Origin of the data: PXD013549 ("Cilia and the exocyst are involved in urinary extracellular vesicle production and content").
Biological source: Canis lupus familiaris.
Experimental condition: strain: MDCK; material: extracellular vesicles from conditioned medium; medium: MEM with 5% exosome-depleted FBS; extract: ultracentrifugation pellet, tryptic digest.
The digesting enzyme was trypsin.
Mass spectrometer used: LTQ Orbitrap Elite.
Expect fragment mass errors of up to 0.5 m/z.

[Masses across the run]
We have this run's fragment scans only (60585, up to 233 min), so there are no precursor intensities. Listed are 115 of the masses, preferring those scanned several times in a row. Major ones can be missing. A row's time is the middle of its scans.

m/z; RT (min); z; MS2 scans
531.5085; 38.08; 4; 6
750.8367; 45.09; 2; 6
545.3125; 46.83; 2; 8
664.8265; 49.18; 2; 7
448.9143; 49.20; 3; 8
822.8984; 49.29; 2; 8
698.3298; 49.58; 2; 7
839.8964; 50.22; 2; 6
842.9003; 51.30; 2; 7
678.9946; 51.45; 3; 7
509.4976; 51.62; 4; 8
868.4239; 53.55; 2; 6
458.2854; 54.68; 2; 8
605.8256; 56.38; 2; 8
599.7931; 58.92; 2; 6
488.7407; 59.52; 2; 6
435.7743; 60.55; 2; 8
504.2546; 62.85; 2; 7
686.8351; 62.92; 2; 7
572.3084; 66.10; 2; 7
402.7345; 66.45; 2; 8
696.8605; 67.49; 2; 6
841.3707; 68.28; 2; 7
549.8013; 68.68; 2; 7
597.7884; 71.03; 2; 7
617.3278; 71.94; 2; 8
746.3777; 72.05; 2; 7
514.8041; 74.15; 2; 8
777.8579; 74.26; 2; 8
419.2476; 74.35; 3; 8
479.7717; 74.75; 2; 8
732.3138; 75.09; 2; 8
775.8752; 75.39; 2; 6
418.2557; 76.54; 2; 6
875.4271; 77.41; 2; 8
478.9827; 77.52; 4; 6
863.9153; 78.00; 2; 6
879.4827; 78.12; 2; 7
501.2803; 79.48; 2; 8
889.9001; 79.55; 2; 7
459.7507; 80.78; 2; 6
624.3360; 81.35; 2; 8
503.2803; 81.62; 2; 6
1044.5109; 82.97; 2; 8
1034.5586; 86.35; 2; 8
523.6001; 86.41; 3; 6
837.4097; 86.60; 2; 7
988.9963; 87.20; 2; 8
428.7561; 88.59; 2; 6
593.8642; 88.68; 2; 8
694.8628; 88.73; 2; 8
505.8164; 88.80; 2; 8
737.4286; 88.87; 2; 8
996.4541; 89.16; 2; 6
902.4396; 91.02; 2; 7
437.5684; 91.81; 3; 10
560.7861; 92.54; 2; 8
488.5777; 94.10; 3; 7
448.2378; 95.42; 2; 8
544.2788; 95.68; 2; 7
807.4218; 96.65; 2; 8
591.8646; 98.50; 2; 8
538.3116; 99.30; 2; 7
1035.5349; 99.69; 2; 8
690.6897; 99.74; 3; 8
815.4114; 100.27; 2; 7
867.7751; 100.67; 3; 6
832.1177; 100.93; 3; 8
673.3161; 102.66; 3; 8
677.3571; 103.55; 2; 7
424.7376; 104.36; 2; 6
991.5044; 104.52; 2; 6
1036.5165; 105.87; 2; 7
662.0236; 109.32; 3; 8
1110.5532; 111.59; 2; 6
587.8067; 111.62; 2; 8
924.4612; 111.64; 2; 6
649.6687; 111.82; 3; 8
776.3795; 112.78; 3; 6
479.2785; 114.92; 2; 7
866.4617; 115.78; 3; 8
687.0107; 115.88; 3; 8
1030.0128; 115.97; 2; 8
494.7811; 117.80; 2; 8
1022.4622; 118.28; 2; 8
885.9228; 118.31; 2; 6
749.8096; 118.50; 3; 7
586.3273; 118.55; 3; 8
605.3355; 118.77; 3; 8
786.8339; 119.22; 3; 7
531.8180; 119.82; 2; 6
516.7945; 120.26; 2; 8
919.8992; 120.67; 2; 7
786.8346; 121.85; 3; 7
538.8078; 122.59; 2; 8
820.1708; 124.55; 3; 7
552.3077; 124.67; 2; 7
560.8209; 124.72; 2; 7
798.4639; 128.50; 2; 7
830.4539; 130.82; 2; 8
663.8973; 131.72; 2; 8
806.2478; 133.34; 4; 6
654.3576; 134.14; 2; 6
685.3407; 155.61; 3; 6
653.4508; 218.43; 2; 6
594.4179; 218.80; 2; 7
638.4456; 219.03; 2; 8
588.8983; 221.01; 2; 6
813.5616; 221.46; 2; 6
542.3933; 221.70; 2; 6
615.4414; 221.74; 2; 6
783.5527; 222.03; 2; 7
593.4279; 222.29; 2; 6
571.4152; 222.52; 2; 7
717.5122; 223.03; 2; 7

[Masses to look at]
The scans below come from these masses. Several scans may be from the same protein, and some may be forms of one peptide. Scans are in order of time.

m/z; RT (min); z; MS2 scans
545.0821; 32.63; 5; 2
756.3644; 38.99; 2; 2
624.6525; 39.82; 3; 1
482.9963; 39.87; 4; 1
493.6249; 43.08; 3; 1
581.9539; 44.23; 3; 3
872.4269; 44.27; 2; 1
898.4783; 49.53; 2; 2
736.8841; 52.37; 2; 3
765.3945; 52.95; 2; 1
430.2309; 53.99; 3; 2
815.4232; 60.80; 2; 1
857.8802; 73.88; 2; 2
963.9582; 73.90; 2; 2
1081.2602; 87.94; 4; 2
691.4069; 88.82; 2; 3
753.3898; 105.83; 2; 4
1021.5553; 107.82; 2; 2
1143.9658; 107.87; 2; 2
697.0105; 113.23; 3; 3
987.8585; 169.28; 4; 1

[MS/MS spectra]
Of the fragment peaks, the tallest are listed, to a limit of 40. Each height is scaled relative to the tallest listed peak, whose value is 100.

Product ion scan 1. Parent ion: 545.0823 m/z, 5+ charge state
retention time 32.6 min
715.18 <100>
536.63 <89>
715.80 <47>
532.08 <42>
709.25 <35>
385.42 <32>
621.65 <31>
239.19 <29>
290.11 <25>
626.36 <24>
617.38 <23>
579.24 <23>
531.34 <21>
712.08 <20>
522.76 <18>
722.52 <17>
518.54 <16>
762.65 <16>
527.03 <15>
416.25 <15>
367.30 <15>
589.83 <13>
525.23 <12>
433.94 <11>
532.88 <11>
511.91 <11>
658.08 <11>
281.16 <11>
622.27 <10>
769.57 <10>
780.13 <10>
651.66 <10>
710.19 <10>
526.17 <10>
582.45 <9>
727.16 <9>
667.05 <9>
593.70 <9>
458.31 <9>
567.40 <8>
Proposed sequence: THKPDPGLSQHTSSRPPEPQKGPSR
Estimated confidence: fairly confident, 90%
Source protein: Tight junction protein 2 (TJP2, Q95168)
Identified fragments: y(20)^3+ 715.18; y(7)^2+ 385.42; b(2) 239.19; b(5) 579.24; b(10)^2+ 531.34; y(13)^2+ 712.08; y(14)^2+ 762.65; y(4) 416.25; b(3) or b(7)^2+ 367.30; y(7) 769.57

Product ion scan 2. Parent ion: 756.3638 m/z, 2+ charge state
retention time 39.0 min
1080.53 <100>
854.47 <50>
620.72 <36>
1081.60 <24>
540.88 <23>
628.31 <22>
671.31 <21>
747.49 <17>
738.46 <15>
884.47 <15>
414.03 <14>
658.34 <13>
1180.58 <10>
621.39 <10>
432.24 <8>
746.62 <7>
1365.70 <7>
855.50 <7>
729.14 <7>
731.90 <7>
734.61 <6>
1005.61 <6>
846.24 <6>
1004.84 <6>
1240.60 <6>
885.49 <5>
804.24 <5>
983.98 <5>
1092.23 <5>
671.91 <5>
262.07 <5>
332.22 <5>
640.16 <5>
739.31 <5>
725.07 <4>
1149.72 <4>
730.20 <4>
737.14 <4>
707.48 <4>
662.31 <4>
Proposed sequence: AVTC(+57.02)PEPEPAGAGQK
Estimated confidence: confident, 99%
Source protein: Brain enriched myelin associated protein 1 (BCAS1, A0A8I3QQE6)
Identified fragments: y(11) 1080.53; y(9) 854.47; y(12)^2+ 620.72; y(11) iso1 1081.60; y(11)^2+ 540.88; y(7) 628.31; y(13)^2+ 671.31; prec-H2O^2+ 747.49; b(8) 884.47; b(6) 658.34; b(12) 1180.58; b(4) 432.24; b(14) 1365.70; y(9) iso1 855.50; y(12) 1240.60; b(8) iso1 885.49; y(3) 332.22; y(13)-H2O^2+ 662.31

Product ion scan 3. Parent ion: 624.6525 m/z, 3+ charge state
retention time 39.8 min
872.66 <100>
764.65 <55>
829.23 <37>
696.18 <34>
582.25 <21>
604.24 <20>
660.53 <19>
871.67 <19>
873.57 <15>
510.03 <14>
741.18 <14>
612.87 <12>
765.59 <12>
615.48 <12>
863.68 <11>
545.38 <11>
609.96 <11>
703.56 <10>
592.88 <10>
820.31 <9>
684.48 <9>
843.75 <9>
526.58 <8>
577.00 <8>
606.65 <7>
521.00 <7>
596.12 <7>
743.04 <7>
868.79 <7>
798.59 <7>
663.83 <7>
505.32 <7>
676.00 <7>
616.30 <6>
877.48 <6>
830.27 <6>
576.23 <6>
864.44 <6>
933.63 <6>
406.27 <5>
Proposed sequence: KSEHATERETVVLGC(+57.02)R
Estimated confidence: confident, 99%
Source protein: Basigin (BSG, A0A8P0PQH6)
Identified fragments: y(15)^2+ 872.66; y(13)^2+ 764.65; y(14)^2+ 829.23; y(12)^2+ 696.18; y(15)^3+ 582.25; y(5) 604.24; y(11)^2+ 660.53; y(13)^3+ 510.03; b(13)^2+ 741.18; y(9)^2+ 545.38; y(10)^2+ 609.96; y(6) 703.56; b(12)^2+ 684.48; y(4) 505.32; y(8) 933.63

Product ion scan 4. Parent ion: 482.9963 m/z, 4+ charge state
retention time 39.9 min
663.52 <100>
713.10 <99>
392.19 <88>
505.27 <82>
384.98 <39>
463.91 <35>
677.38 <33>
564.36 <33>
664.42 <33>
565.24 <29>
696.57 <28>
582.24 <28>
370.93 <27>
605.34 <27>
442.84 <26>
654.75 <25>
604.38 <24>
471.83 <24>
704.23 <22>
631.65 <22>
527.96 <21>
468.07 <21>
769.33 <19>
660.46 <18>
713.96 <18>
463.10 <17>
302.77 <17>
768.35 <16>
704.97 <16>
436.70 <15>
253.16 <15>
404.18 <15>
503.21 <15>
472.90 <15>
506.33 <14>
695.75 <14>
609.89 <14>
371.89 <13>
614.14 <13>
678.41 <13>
Proposed sequence: (+57.02)-KSEHATERETVVLGC(+57.02)R
Estimated confidence: doubtful, 10%
Lower-ranked matches: KSEH(+57.02)ATERETVVLGC(+57.02)R - doubtful, 10%; K(+57.02)SEHATERETVVLGC(+57.02)R - doubtful, 10%; something else - leaning, 70%
Too few site-determining ions to place the modification firmly.
Source protein: Basigin (BSG, A0A8P0PQH6), if the peptide is right
Identified fragments for the leading candidate: b(11)^2+ 663.52; b(12)^2+ 713.10; y(3) 392.19; y(4) 505.27; y(15)^3+ or a(5) 582.24; y(5) 604.38; b(13)^2+ 769.33; y(11)^2+ 660.46; y(5)^2+ 302.77; y(4)^2+ 253.16; y(4) iso1 506.33; y(12)^2+ 695.75; y(10)^2+ 609.89; b(10)^2+ 614.14

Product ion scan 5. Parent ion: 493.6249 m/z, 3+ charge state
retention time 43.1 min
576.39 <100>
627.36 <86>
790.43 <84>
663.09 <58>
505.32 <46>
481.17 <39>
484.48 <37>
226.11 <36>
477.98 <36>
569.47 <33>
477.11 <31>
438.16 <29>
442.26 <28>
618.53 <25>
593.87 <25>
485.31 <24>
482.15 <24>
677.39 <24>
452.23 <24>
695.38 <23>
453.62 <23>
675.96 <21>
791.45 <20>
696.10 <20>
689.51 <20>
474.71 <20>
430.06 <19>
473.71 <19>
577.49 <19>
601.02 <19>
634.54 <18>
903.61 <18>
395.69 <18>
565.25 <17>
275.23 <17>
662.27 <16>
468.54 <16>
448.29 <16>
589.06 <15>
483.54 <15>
Proposed sequence: GPAPKPELIATEKK
Estimated confidence: confident, 99%
Source protein: CD2-associated protein (CD2AP, A0A8P0N565)
Identified fragments: y(5) 576.39; y(11)^2+ 627.36; b(8) 790.43; y(12)^2+ 663.09; y(4) 505.32; b(3) 226.11; y(11)-H2O^2+ 618.53; b(12)-H2O^2+ 593.87; b(7) 677.39; b(9)^2+ 452.23; b(8) iso1 791.45; y(6) 689.51; y(13)^3+ 474.71; y(5) iso1 577.49; b(9) 903.61; b(8)^2+ 395.69; y(2) 275.23

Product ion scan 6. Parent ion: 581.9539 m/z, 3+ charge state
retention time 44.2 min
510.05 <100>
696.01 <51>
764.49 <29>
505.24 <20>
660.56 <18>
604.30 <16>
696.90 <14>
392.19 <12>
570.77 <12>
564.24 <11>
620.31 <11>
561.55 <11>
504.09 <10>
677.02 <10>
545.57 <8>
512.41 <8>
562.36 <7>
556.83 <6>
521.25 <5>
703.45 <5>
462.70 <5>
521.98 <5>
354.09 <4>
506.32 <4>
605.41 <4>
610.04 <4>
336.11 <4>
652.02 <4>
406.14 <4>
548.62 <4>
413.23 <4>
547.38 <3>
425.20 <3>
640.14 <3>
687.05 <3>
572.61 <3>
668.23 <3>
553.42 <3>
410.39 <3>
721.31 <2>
Against scan 3, this peptide measures about 128.10 Da lighter. Shared peaks include that scan's y(4), y(5), y(6), y(9)^2+, y(11)^2+, y(12)^2+, y(13)^2+ and y(13)^3+. Moved by the same mass, divided by the ion's charge: scan 3's b(12)^2+ to 620.31 (b(11)^2+ here), b(13)^2+ to 677.02 (b(12)^2+ here).
Proposed sequence: SEHATERETVVLGC(+57.02)R
Estimated confidence: confident, 99%
Source protein: Basigin (BSG, A0A8P0PQH6)
Identified fragments: y(13)^3+ 510.05; y(12)^2+ 696.01; y(13)^2+ 764.49; y(4) 505.24; y(11)^2+ 660.56; y(5) 604.30; y(3) 392.19; b(10)^2+ 570.77; b(11)^2+ 620.31; b(12)^2+ 677.02; y(9)^2+ 545.57; b(9)^2+ 521.25; y(6) 703.45; b(3) 354.09; y(4) iso1 506.32; y(5) iso1 605.41; b(3)-H2O 336.11; b(7)^2+ 406.14; b(4) 425.20

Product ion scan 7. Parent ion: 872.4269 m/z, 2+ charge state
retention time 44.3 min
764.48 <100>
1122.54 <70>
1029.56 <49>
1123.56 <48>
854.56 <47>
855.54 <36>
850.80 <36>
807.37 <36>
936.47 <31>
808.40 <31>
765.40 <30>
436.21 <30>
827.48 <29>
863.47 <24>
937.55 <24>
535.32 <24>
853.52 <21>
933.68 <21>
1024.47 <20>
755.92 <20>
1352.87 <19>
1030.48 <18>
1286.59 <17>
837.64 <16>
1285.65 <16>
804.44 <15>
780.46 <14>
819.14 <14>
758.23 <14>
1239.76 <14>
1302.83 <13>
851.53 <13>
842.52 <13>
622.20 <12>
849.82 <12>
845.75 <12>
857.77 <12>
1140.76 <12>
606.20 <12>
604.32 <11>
Relative to scan 3, the neutral mass is about 128.10 Da lighter. Recurring here: that scan's y(5), y(8) and y(13)^2+.
Proposed sequence: SEHATERETVVLGC(+57.02)R
Estimated confidence: fairly confident, 90%
Source protein: Basigin (BSG, A0A8P0PQH6)
Identified fragments: y(13)^2+ 764.48; b(10)-H2O 1122.54; b(10)-H2O iso1 1123.56; prec-H2O^2+ 863.47; y(8) 933.68; b(9)-NH3 1024.47; b(12) 1352.87; y(7) 804.44; b(11) 1239.76; b(10) 1140.76; y(5) 604.32

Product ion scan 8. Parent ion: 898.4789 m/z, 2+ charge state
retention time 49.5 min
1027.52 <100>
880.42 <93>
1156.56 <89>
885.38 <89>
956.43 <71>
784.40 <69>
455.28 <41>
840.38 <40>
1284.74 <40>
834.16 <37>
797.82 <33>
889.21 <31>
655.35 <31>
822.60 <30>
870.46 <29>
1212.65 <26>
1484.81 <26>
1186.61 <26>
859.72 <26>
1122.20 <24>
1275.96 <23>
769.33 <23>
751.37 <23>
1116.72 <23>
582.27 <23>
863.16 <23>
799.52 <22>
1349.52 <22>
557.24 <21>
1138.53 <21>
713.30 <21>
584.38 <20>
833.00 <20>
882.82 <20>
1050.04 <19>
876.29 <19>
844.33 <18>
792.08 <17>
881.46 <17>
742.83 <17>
Proposed sequence: VVIAEKEAATAEEPNPK
Estimated confidence: confident, 99%
Source protein: Nucleosome assembly protein 1 like 4 (NAP1L4, A0A8C0QBM9)
Identified fragments: y(10) 1027.52; y(11) 1156.56; y(8) 885.38; y(9) 956.43; y(7) 784.40; y(4) 455.28; b(8) 840.38; y(12) 1284.74; prec-H2O^2+ 889.21; b(12) 1212.65; y(14) 1484.81; b(7) 769.33; b(7)-H2O 751.37; y(15)^2+ 799.52; y(11)-H2O 1138.53; y(6) 713.30; y(5) 584.38; y(14)^2+ 742.83

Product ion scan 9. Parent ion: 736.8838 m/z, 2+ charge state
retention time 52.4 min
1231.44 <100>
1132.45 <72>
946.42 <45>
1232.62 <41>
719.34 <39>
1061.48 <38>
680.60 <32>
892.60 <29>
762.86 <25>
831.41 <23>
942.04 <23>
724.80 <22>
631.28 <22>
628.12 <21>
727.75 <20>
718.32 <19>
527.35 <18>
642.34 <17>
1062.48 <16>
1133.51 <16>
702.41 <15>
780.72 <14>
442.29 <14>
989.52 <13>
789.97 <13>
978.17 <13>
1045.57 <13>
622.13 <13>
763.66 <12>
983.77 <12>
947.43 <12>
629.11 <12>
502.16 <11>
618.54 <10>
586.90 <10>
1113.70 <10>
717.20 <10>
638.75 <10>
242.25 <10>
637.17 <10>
Proposed sequence: IKVADDEAEAAAAAK
Estimated confidence: confident, 99%
Source protein: Solute carrier family 3 member 2 (SLC3A2, A0A8C0MLF6)
Identified fragments: y(13) 1231.44; y(12) 1132.45; y(10) 946.42; y(13) iso1 1232.62; y(11) 1061.48; y(14)^2+ 680.60; y(9) 831.41; y(7) 631.28; prec-H2O^2+ 727.75; b(5) 527.35; b(6) 642.34; y(11) iso1 1062.48; y(12) iso1 1133.51; y(8) 702.41; y(10) iso1 947.43; y(6) 502.16; b(2) 242.25

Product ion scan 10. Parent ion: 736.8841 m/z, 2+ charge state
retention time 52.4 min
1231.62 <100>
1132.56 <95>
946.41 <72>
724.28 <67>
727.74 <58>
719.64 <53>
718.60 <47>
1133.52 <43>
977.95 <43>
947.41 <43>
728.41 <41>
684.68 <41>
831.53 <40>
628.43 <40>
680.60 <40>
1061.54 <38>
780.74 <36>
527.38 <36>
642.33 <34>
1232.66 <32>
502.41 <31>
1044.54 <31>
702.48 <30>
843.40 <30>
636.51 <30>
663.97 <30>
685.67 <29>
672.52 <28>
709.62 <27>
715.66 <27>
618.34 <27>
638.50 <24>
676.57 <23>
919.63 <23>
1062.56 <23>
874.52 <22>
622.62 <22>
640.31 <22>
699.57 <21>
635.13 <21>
Same precursor as scan 9 and at about the same time. Recurring here: that scan's y(6), y(8), y(9), y(10), y(11), y(12), y(13) and y(14)^2+.
Proposed sequence: IKVADDEAEAAAAAK
Estimated confidence: confident, 99%
Source protein: Solute carrier family 3 member 2 (SLC3A2, A0A8C0MLF6)
Identified fragments: y(13) 1231.62; y(12) 1132.56; y(10) 946.41; prec-H2O^2+ 727.74; y(12) iso1 1133.52; y(10) iso1 947.41; y(9) 831.53; y(14)^2+ 680.60; y(11) 1061.54; b(5) 527.38; b(6) 642.33; y(13) iso1 1232.66; y(6) 502.41; y(8) 702.48; b(14)^2+ 663.97; y(11) iso1 1062.56

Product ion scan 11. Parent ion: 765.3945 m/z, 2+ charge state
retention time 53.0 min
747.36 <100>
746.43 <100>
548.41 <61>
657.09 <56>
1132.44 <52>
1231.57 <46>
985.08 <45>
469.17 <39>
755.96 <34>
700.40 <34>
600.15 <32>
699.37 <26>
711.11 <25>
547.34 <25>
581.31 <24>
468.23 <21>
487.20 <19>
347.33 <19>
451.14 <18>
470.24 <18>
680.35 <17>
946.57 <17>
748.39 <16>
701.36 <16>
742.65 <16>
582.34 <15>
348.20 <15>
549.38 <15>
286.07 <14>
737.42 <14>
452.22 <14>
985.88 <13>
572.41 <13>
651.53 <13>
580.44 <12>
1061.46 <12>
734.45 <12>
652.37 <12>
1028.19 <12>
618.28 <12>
Against scan 10, this peptide measures about 57.02 Da heavier. The peaks in common include that scan's y(10), y(11), y(12), y(13) and y(14)^2+. Shifted by that mass: scan 10's b(6) to 699.37.
Proposed sequence: (+57.02)-IKVADDEAEAAAAAK
Estimated confidence: fairly confident, 85%
Lower-ranked matches: something else - doubtful, 15%
Source protein: Solute carrier family 3 member 2 (SLC3A2, A0A8C0MLF6)
Identified fragments: b(13)^2+ 657.09; y(12) 1132.44; y(13) 1231.57; b(4) 469.17; prec-H2O^2+ 755.96; b(6) 699.37; b(4)-H2O 451.14; y(14)^2+ 680.35; y(10) 946.57; y(11) 1061.46

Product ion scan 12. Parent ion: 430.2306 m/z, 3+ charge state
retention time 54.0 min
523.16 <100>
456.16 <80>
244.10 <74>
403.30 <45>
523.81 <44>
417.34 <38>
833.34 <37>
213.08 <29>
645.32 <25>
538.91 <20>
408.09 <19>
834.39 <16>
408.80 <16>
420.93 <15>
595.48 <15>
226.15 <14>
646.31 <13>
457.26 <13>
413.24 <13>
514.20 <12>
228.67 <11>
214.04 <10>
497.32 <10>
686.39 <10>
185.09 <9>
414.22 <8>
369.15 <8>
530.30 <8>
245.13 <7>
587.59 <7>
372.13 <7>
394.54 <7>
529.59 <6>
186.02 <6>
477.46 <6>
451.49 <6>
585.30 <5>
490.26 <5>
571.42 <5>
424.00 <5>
Proposed sequence: VLKEDTFPDPK
Estimated confidence: confident, 99%
Source protein: Basigin (BSG, A0A8P0PQH6)
Identified fragments: b(9)^2+ 523.16; y(4) 456.16; y(2) 244.10; b(7)^2+ 417.34; b(7) 833.34; b(2) 213.08; y(9)^2+ 538.91; b(7)-H2O^2+ 408.09; b(7) iso1 834.39; y(10)^2+ 595.48; y(2)-H2O 226.15; y(4) iso1 457.26; b(9)-H2O^2+ 514.20; y(4)^2+ 228.67; b(6) 686.39; a(2) 185.09; b(5) 585.30

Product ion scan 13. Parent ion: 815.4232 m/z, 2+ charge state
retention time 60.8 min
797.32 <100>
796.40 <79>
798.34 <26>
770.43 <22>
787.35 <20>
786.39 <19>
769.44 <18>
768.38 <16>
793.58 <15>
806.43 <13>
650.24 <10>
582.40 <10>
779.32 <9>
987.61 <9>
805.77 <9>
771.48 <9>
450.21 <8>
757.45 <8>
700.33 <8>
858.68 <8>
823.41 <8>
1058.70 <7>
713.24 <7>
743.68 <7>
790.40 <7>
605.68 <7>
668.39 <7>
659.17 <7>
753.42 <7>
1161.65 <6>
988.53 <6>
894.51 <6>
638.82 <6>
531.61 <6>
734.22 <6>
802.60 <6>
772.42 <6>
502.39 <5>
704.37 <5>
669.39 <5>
Proposed sequence: EALEEAEKAQIAAEK
Estimated confidence: fairly confident, 90%
Source protein: Laminin subunit beta-1 (LAMB1, A0A8C0PGS7)
Identified fragments: prec-H2O^2+ 806.43; y(9) 987.61; y(8) 858.68; y(10) 1058.70; y(9) iso1 988.53; y(5) 531.61

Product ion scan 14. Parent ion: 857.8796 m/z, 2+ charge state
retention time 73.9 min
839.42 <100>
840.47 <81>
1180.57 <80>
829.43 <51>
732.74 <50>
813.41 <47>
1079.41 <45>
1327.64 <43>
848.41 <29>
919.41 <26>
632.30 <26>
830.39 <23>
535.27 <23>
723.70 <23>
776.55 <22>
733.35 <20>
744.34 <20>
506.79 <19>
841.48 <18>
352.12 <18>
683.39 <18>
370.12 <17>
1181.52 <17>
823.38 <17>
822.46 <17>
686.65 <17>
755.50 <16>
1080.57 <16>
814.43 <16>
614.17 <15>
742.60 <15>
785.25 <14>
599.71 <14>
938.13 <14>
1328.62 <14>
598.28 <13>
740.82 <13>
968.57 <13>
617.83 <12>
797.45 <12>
Proposed sequence: YSHFTC(+57.02)ATDTENIR
Estimated confidence: confident, 99%
Source protein: Guanine nucleotide-binding protein subunit alpha (GNAQ, A0A8C0PV83)
Identified fragments: y(10) 1180.57; y(12)^2+ 732.74; y(9) 1079.41; y(11) 1327.64; y(7) 848.41; y(8) 919.41; y(5) 632.30; b(4) 535.27; y(13)^2+ 776.55; b(3)-H2O 370.12; y(10) iso1 1181.52; y(9) iso1 1080.57; y(11) iso1 1328.62

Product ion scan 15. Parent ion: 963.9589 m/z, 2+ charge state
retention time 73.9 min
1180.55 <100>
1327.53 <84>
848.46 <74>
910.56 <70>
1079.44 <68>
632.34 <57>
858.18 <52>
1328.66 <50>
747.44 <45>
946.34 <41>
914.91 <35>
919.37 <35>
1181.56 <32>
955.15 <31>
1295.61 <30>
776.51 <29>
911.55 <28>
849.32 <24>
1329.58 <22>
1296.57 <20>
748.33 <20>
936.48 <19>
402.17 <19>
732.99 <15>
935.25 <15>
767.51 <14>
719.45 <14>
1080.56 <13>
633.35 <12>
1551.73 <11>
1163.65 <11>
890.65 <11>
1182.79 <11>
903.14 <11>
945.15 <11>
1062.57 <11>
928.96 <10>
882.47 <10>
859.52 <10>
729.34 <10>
Compared with scan 14, this peptide measures about 212.16 Da heavier. Shared peaks include that scan's y(5), y(8), y(9), y(10), y(11), y(12)^2+ and y(13)^2+.
Proposed sequence: VIYSHFTC(+57.02)ATDTENIR
Estimated confidence: confident, 99%
Source protein: Guanine nucleotide-binding protein subunit alpha (GNAQ, A0A8C0PV83)
Identified fragments: y(10) 1180.55; y(11) 1327.53; y(7) or b(7) 848.46; y(9) 1079.44; y(5) 632.34; y(14)^2+ 858.18; y(11) iso1 1328.66; b(6) or y(6) 747.44; y(15)^2+ 914.91; y(8) 919.37; y(10) iso1 1181.56; prec-H2O^2+ 955.15; b(11) 1295.61; y(13)^2+ 776.51; b(11) iso1 1296.57; y(3) 402.17; y(12)^2+ 732.99; y(13)-H2O^2+ 767.51; a(6) 719.45; y(9) iso1 1080.56; y(5) iso1 633.35; y(13) 1551.73; b(6)-H2O or y(6)-H2O 729.34

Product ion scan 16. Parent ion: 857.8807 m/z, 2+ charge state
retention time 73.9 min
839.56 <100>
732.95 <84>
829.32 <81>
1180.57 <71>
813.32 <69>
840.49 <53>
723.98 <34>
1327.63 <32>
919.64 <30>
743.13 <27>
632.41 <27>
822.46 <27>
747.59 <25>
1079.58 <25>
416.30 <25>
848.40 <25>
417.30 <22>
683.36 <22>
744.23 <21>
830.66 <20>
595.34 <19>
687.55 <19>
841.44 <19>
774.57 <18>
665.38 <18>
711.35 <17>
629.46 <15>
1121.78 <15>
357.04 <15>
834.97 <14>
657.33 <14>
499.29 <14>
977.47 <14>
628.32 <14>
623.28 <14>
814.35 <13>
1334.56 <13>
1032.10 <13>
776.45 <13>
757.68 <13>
Same precursor as scan 14 and at about the same time. Shared peaks include that scan's y(5), y(7), y(8), y(9), y(10), y(11), y(12)^2+ and y(13)^2+.
Proposed sequence: YSHFTC(+57.02)ATDTENIR
Estimated confidence: confident, 99%
Source protein: Guanine nucleotide-binding protein subunit alpha (GNAQ, A0A8C0PV83)
Identified fragments: y(12)^2+ 732.95; y(10) 1180.57; y(12)-H2O^2+ 723.98; y(11) 1327.63; y(8) 919.64; y(5) 632.41; y(9) 1079.58; y(7) 848.40; b(11)^2+ 657.33; y(13)^2+ 776.45

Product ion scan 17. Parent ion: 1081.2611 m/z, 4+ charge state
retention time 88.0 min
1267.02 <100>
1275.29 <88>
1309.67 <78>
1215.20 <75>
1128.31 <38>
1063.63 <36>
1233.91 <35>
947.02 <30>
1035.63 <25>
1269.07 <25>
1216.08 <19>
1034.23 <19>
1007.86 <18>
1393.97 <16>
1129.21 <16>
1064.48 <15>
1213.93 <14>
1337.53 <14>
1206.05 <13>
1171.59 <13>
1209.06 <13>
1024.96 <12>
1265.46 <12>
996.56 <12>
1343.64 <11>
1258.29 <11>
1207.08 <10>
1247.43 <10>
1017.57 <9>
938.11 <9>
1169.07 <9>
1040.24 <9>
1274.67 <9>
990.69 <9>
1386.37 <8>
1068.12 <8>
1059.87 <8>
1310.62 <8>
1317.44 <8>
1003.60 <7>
Proposed sequence: EEIEEEANGDVFDIEIGVSDPEKVGDGMNAYMAYRVTTK as its M+1 isotope
Estimated confidence: doubtful, 20%
Lower-ranked matches: LESFPPPSPGQAGGSGSGSSSSGVDEEPWGTQDPFSLAHPLLR - doubtful, 10%; EEIEEEAN(+0.98)GDVFDIEIGVSDPEKVGDGMNAYMAYRVTTK - doubtful, 5%; something else - leaning, 65%
Source protein: Sorting nexin-2 (SNX2, A0A8C0Q5B4), if the peptide is right
Identified fragments for the leading candidate: b(22)^2+ 1209.06; y(18)^2+ 1017.57

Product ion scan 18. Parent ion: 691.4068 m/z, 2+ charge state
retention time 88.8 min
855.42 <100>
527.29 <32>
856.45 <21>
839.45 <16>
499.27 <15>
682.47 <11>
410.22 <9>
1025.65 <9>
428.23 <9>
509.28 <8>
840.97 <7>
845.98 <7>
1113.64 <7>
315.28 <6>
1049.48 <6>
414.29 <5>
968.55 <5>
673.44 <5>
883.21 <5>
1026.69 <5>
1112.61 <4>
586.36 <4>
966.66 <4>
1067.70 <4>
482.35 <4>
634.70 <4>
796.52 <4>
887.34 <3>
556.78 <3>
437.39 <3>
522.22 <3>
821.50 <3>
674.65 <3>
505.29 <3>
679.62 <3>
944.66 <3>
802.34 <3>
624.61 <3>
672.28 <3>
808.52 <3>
Proposed sequence: LGVSGLPATASLPAK
Estimated confidence: confident, 99%
Source protein: a variant or close relative of Solute carrier family 3 member 2 (SLC3A2, A0A8C0MLF6)
Identified fragments: y(9) 855.42; b(6) 527.29; y(9) iso1 856.45; a(10) 839.45; a(6) 499.27; prec-H2O^2+ 682.47; y(4)-H2O 410.22; y(11) 1025.65; y(4) 428.23; b(6)-H2O 509.28; y(3) 315.28; b(12)-H2O 1049.48; b(5) 414.29; y(10) 968.55; y(11) iso1 1026.69; y(12) 1112.61; y(6) 586.36; b(12) 1067.70; b(9) 796.52; y(12)^2+ 556.78

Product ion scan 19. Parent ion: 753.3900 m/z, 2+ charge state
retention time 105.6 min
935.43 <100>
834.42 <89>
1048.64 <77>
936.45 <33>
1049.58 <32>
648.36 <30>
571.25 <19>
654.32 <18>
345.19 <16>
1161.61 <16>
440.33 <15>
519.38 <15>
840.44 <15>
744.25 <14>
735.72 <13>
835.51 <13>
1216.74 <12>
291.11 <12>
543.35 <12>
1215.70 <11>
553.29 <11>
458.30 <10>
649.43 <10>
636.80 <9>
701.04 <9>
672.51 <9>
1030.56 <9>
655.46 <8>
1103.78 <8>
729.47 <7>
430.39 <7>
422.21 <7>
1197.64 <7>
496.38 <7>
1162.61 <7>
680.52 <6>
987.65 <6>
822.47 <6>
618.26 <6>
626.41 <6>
Proposed sequence: AGSEILTSVEDIGSK
Estimated confidence: confident, 99%
Source protein: Basigin (BSG, A0A8P0PQH6)
Identified fragments: y(9) 935.43; y(8) 834.42; y(10) 1048.64; y(9) iso1 936.45; y(10) iso1 1049.58; y(6) 648.36; b(6) 571.25; b(7)-H2O 654.32; b(4) 345.19; y(11) 1161.61; b(5)-H2O 440.33; y(5) 519.38; b(9)-H2O 840.44; prec-H2O^2+ 744.25; y(8) iso1 835.51; y(3) 291.11; a(6) 543.35; b(12) 1215.70; b(6)-H2O 553.29; b(5) 458.30; y(6) iso1 649.43; b(7) 672.51; y(10)-H2O 1030.56; b(7)-H2O iso1 655.46; y(7)-H2O 729.47; a(5) 430.39; b(12)-H2O 1197.64; y(11) iso1 1162.61; b(10) 987.65

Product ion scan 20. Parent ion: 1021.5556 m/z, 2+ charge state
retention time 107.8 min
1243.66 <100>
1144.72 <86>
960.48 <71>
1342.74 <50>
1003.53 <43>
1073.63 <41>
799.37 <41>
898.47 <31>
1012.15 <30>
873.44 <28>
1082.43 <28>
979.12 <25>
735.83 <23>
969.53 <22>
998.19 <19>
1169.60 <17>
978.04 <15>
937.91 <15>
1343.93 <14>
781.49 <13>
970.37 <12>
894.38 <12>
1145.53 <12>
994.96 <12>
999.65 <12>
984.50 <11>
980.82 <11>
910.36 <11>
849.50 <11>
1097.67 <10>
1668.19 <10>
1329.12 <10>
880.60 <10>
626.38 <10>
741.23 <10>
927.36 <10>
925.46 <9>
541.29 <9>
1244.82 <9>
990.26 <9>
Proposed sequence: EVEVDKVVALSGEQVEAIK
Estimated confidence: fairly confident, 90%
Source protein: Guanine nucleotide-binding protein subunit alpha (GNAQ, A0A8C0PV83)
Identified fragments: y(12) 1243.66; y(11) 1144.72; y(9) 960.48; y(13) 1342.74; y(10) 1073.63; b(7) 799.37; b(8) 898.47; prec-H2O^2+ 1012.15; y(8) 873.44; y(14)^2+ 735.83; b(9) 969.53; b(11) 1169.60; y(13) iso1 1343.93; b(7)-H2O 781.49; b(9) iso1 970.37; y(11) iso1 1145.53; b(8)-H2O 880.60; y(5)-H2O 541.29; y(12) iso1 1244.82

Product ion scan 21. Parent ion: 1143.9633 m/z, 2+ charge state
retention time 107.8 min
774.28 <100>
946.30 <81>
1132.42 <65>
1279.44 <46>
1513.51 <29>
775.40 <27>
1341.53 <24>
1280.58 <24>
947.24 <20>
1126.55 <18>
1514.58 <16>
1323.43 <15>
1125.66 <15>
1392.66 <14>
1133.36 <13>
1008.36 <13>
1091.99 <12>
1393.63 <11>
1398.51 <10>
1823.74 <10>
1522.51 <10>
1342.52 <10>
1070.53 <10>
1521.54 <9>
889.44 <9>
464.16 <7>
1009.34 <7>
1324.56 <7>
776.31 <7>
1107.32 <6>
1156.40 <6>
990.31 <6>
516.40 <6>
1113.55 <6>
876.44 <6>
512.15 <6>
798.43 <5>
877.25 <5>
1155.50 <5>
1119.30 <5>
Proposed sequence: TC(+57.02)SEC(+57.02)QELFWGDPNVEC(+57.02)R
Estimated confidence: fairly confident, 90%
Source protein: Laminin subunit beta-1 (LAMB1, A0A8C0PGS7)
Identified fragments: y(6) 774.28; y(8) 946.30; y(9) 1132.42; y(10) 1279.44; b(12) 1513.51; y(6) iso1 775.40; b(10) 1341.53; y(10) iso1 1280.58; y(8) iso1 947.24; b(12) iso1 1514.58; b(10)-H2O 1323.43; y(11) 1392.66; y(9) iso1 1133.36; b(8) 1008.36; y(11) iso1 1393.63; b(11) 1398.51; b(15) 1823.74; y(12) iso1 1522.51; b(10) iso1 1342.52; y(12) 1521.54; y(7) 889.44; y(3) 464.16; b(8) iso1 1009.34; b(8)-H2O 990.31; b(9) 1155.50

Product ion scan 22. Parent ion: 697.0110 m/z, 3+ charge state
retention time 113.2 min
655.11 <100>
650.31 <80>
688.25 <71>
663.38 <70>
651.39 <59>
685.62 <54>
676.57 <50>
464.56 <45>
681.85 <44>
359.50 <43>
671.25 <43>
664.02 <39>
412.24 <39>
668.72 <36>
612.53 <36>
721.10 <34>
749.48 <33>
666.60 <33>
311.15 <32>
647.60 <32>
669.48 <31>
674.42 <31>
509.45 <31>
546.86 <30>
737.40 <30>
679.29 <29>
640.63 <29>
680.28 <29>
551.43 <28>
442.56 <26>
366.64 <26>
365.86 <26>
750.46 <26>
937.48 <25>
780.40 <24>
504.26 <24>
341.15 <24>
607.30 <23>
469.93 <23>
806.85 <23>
Proposed sequence: unassigned

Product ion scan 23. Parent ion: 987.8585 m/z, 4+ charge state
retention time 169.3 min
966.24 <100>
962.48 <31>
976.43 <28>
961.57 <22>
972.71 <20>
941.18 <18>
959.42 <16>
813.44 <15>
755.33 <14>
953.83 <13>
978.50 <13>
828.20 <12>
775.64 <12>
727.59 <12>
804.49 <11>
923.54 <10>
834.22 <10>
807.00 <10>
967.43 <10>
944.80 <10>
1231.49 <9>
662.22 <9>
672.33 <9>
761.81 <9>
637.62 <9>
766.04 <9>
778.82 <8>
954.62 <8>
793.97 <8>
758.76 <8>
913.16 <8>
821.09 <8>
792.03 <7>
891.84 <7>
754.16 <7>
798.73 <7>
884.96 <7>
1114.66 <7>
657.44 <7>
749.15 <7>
Proposed sequence: not identified

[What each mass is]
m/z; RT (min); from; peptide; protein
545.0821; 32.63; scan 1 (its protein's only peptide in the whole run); THKPDPGLSQHTSSRPPEPQKGPSR; TJP2 (rests on one peptide)
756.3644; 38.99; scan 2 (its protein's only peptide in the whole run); AVTC(+57.02)PEPEPAGAGQK; BCAS1 (rests on one peptide)
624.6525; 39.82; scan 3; KSEHATERETVVLGC(+57.02)R; BSG
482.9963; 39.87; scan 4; (+57.02)-KSEHATERETVVLGC(+57.02)R (only a guess); BSG, if the peptide is right
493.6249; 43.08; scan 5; GPAPKPELIATEKK; CD2AP
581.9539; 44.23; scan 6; SEHATERETVVLGC(+57.02)R; BSG
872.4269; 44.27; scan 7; SEHATERETVVLGC(+57.02)R; BSG
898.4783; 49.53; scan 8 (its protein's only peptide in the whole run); VVIAEKEAATAEEPNPK; NAP1L4 (rests on one peptide)
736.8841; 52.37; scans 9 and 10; IKVADDEAEAAAAAK; SLC3A2
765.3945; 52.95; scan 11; (+57.02)-IKVADDEAEAAAAAK; SLC3A2
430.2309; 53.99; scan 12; VLKEDTFPDPK; BSG
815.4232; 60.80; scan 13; EALEEAEKAQIAAEK; LAMB1
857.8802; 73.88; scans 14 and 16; YSHFTC(+57.02)ATDTENIR; GNAQ
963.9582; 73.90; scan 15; VIYSHFTC(+57.02)ATDTENIR; GNAQ
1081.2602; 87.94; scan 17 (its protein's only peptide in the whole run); EEIEEEANGDVFDIEIGVSDPEKVGDGMNAYMAYRVTTK as its M+1 isotope (only a guess); SNX2, if the peptide is right (rests on one peptide)
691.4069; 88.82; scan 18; LGVSGLPATASLPAK; a variant or close relative of SLC3A2
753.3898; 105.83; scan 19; AGSEILTSVEDIGSK; BSG
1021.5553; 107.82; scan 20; EVEVDKVVALSGEQVEAIK; GNAQ
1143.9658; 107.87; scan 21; TC(+57.02)SEC(+57.02)QELFWGDPNVEC(+57.02)R; LAMB1
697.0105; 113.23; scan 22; not assigned; -
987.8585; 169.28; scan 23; not assigned; -

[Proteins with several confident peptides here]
- Scans 3, 6, 7, 12 and 19: 4 peptides of Basigin (BSG, A0A8P0PQH6). These scans cover residues 22-36, 61-71 and 112-127 of its 317 residues. Scan 4 may belong here too.
- Scans 9, 10, 11 and 18: 2 peptides of Solute carrier family 3 member 2 (SLC3A2, A0A8C0MLF6) or of its close relatives.
- Scans 13 and 21: 2 peptides of Laminin subunit beta-1 (LAMB1, A0A8C0PGS7). These scans cover residues 1254-1271 and 1738-1752 of its 1927 residues.
- Scans 14, 15, 16 and 20: 3 peptides of Guanine nucleotide-binding protein subunit alpha (GNAQ, A0A8C0PV83). These scans cover residues 366-384 and 574-589 of its 610 residues.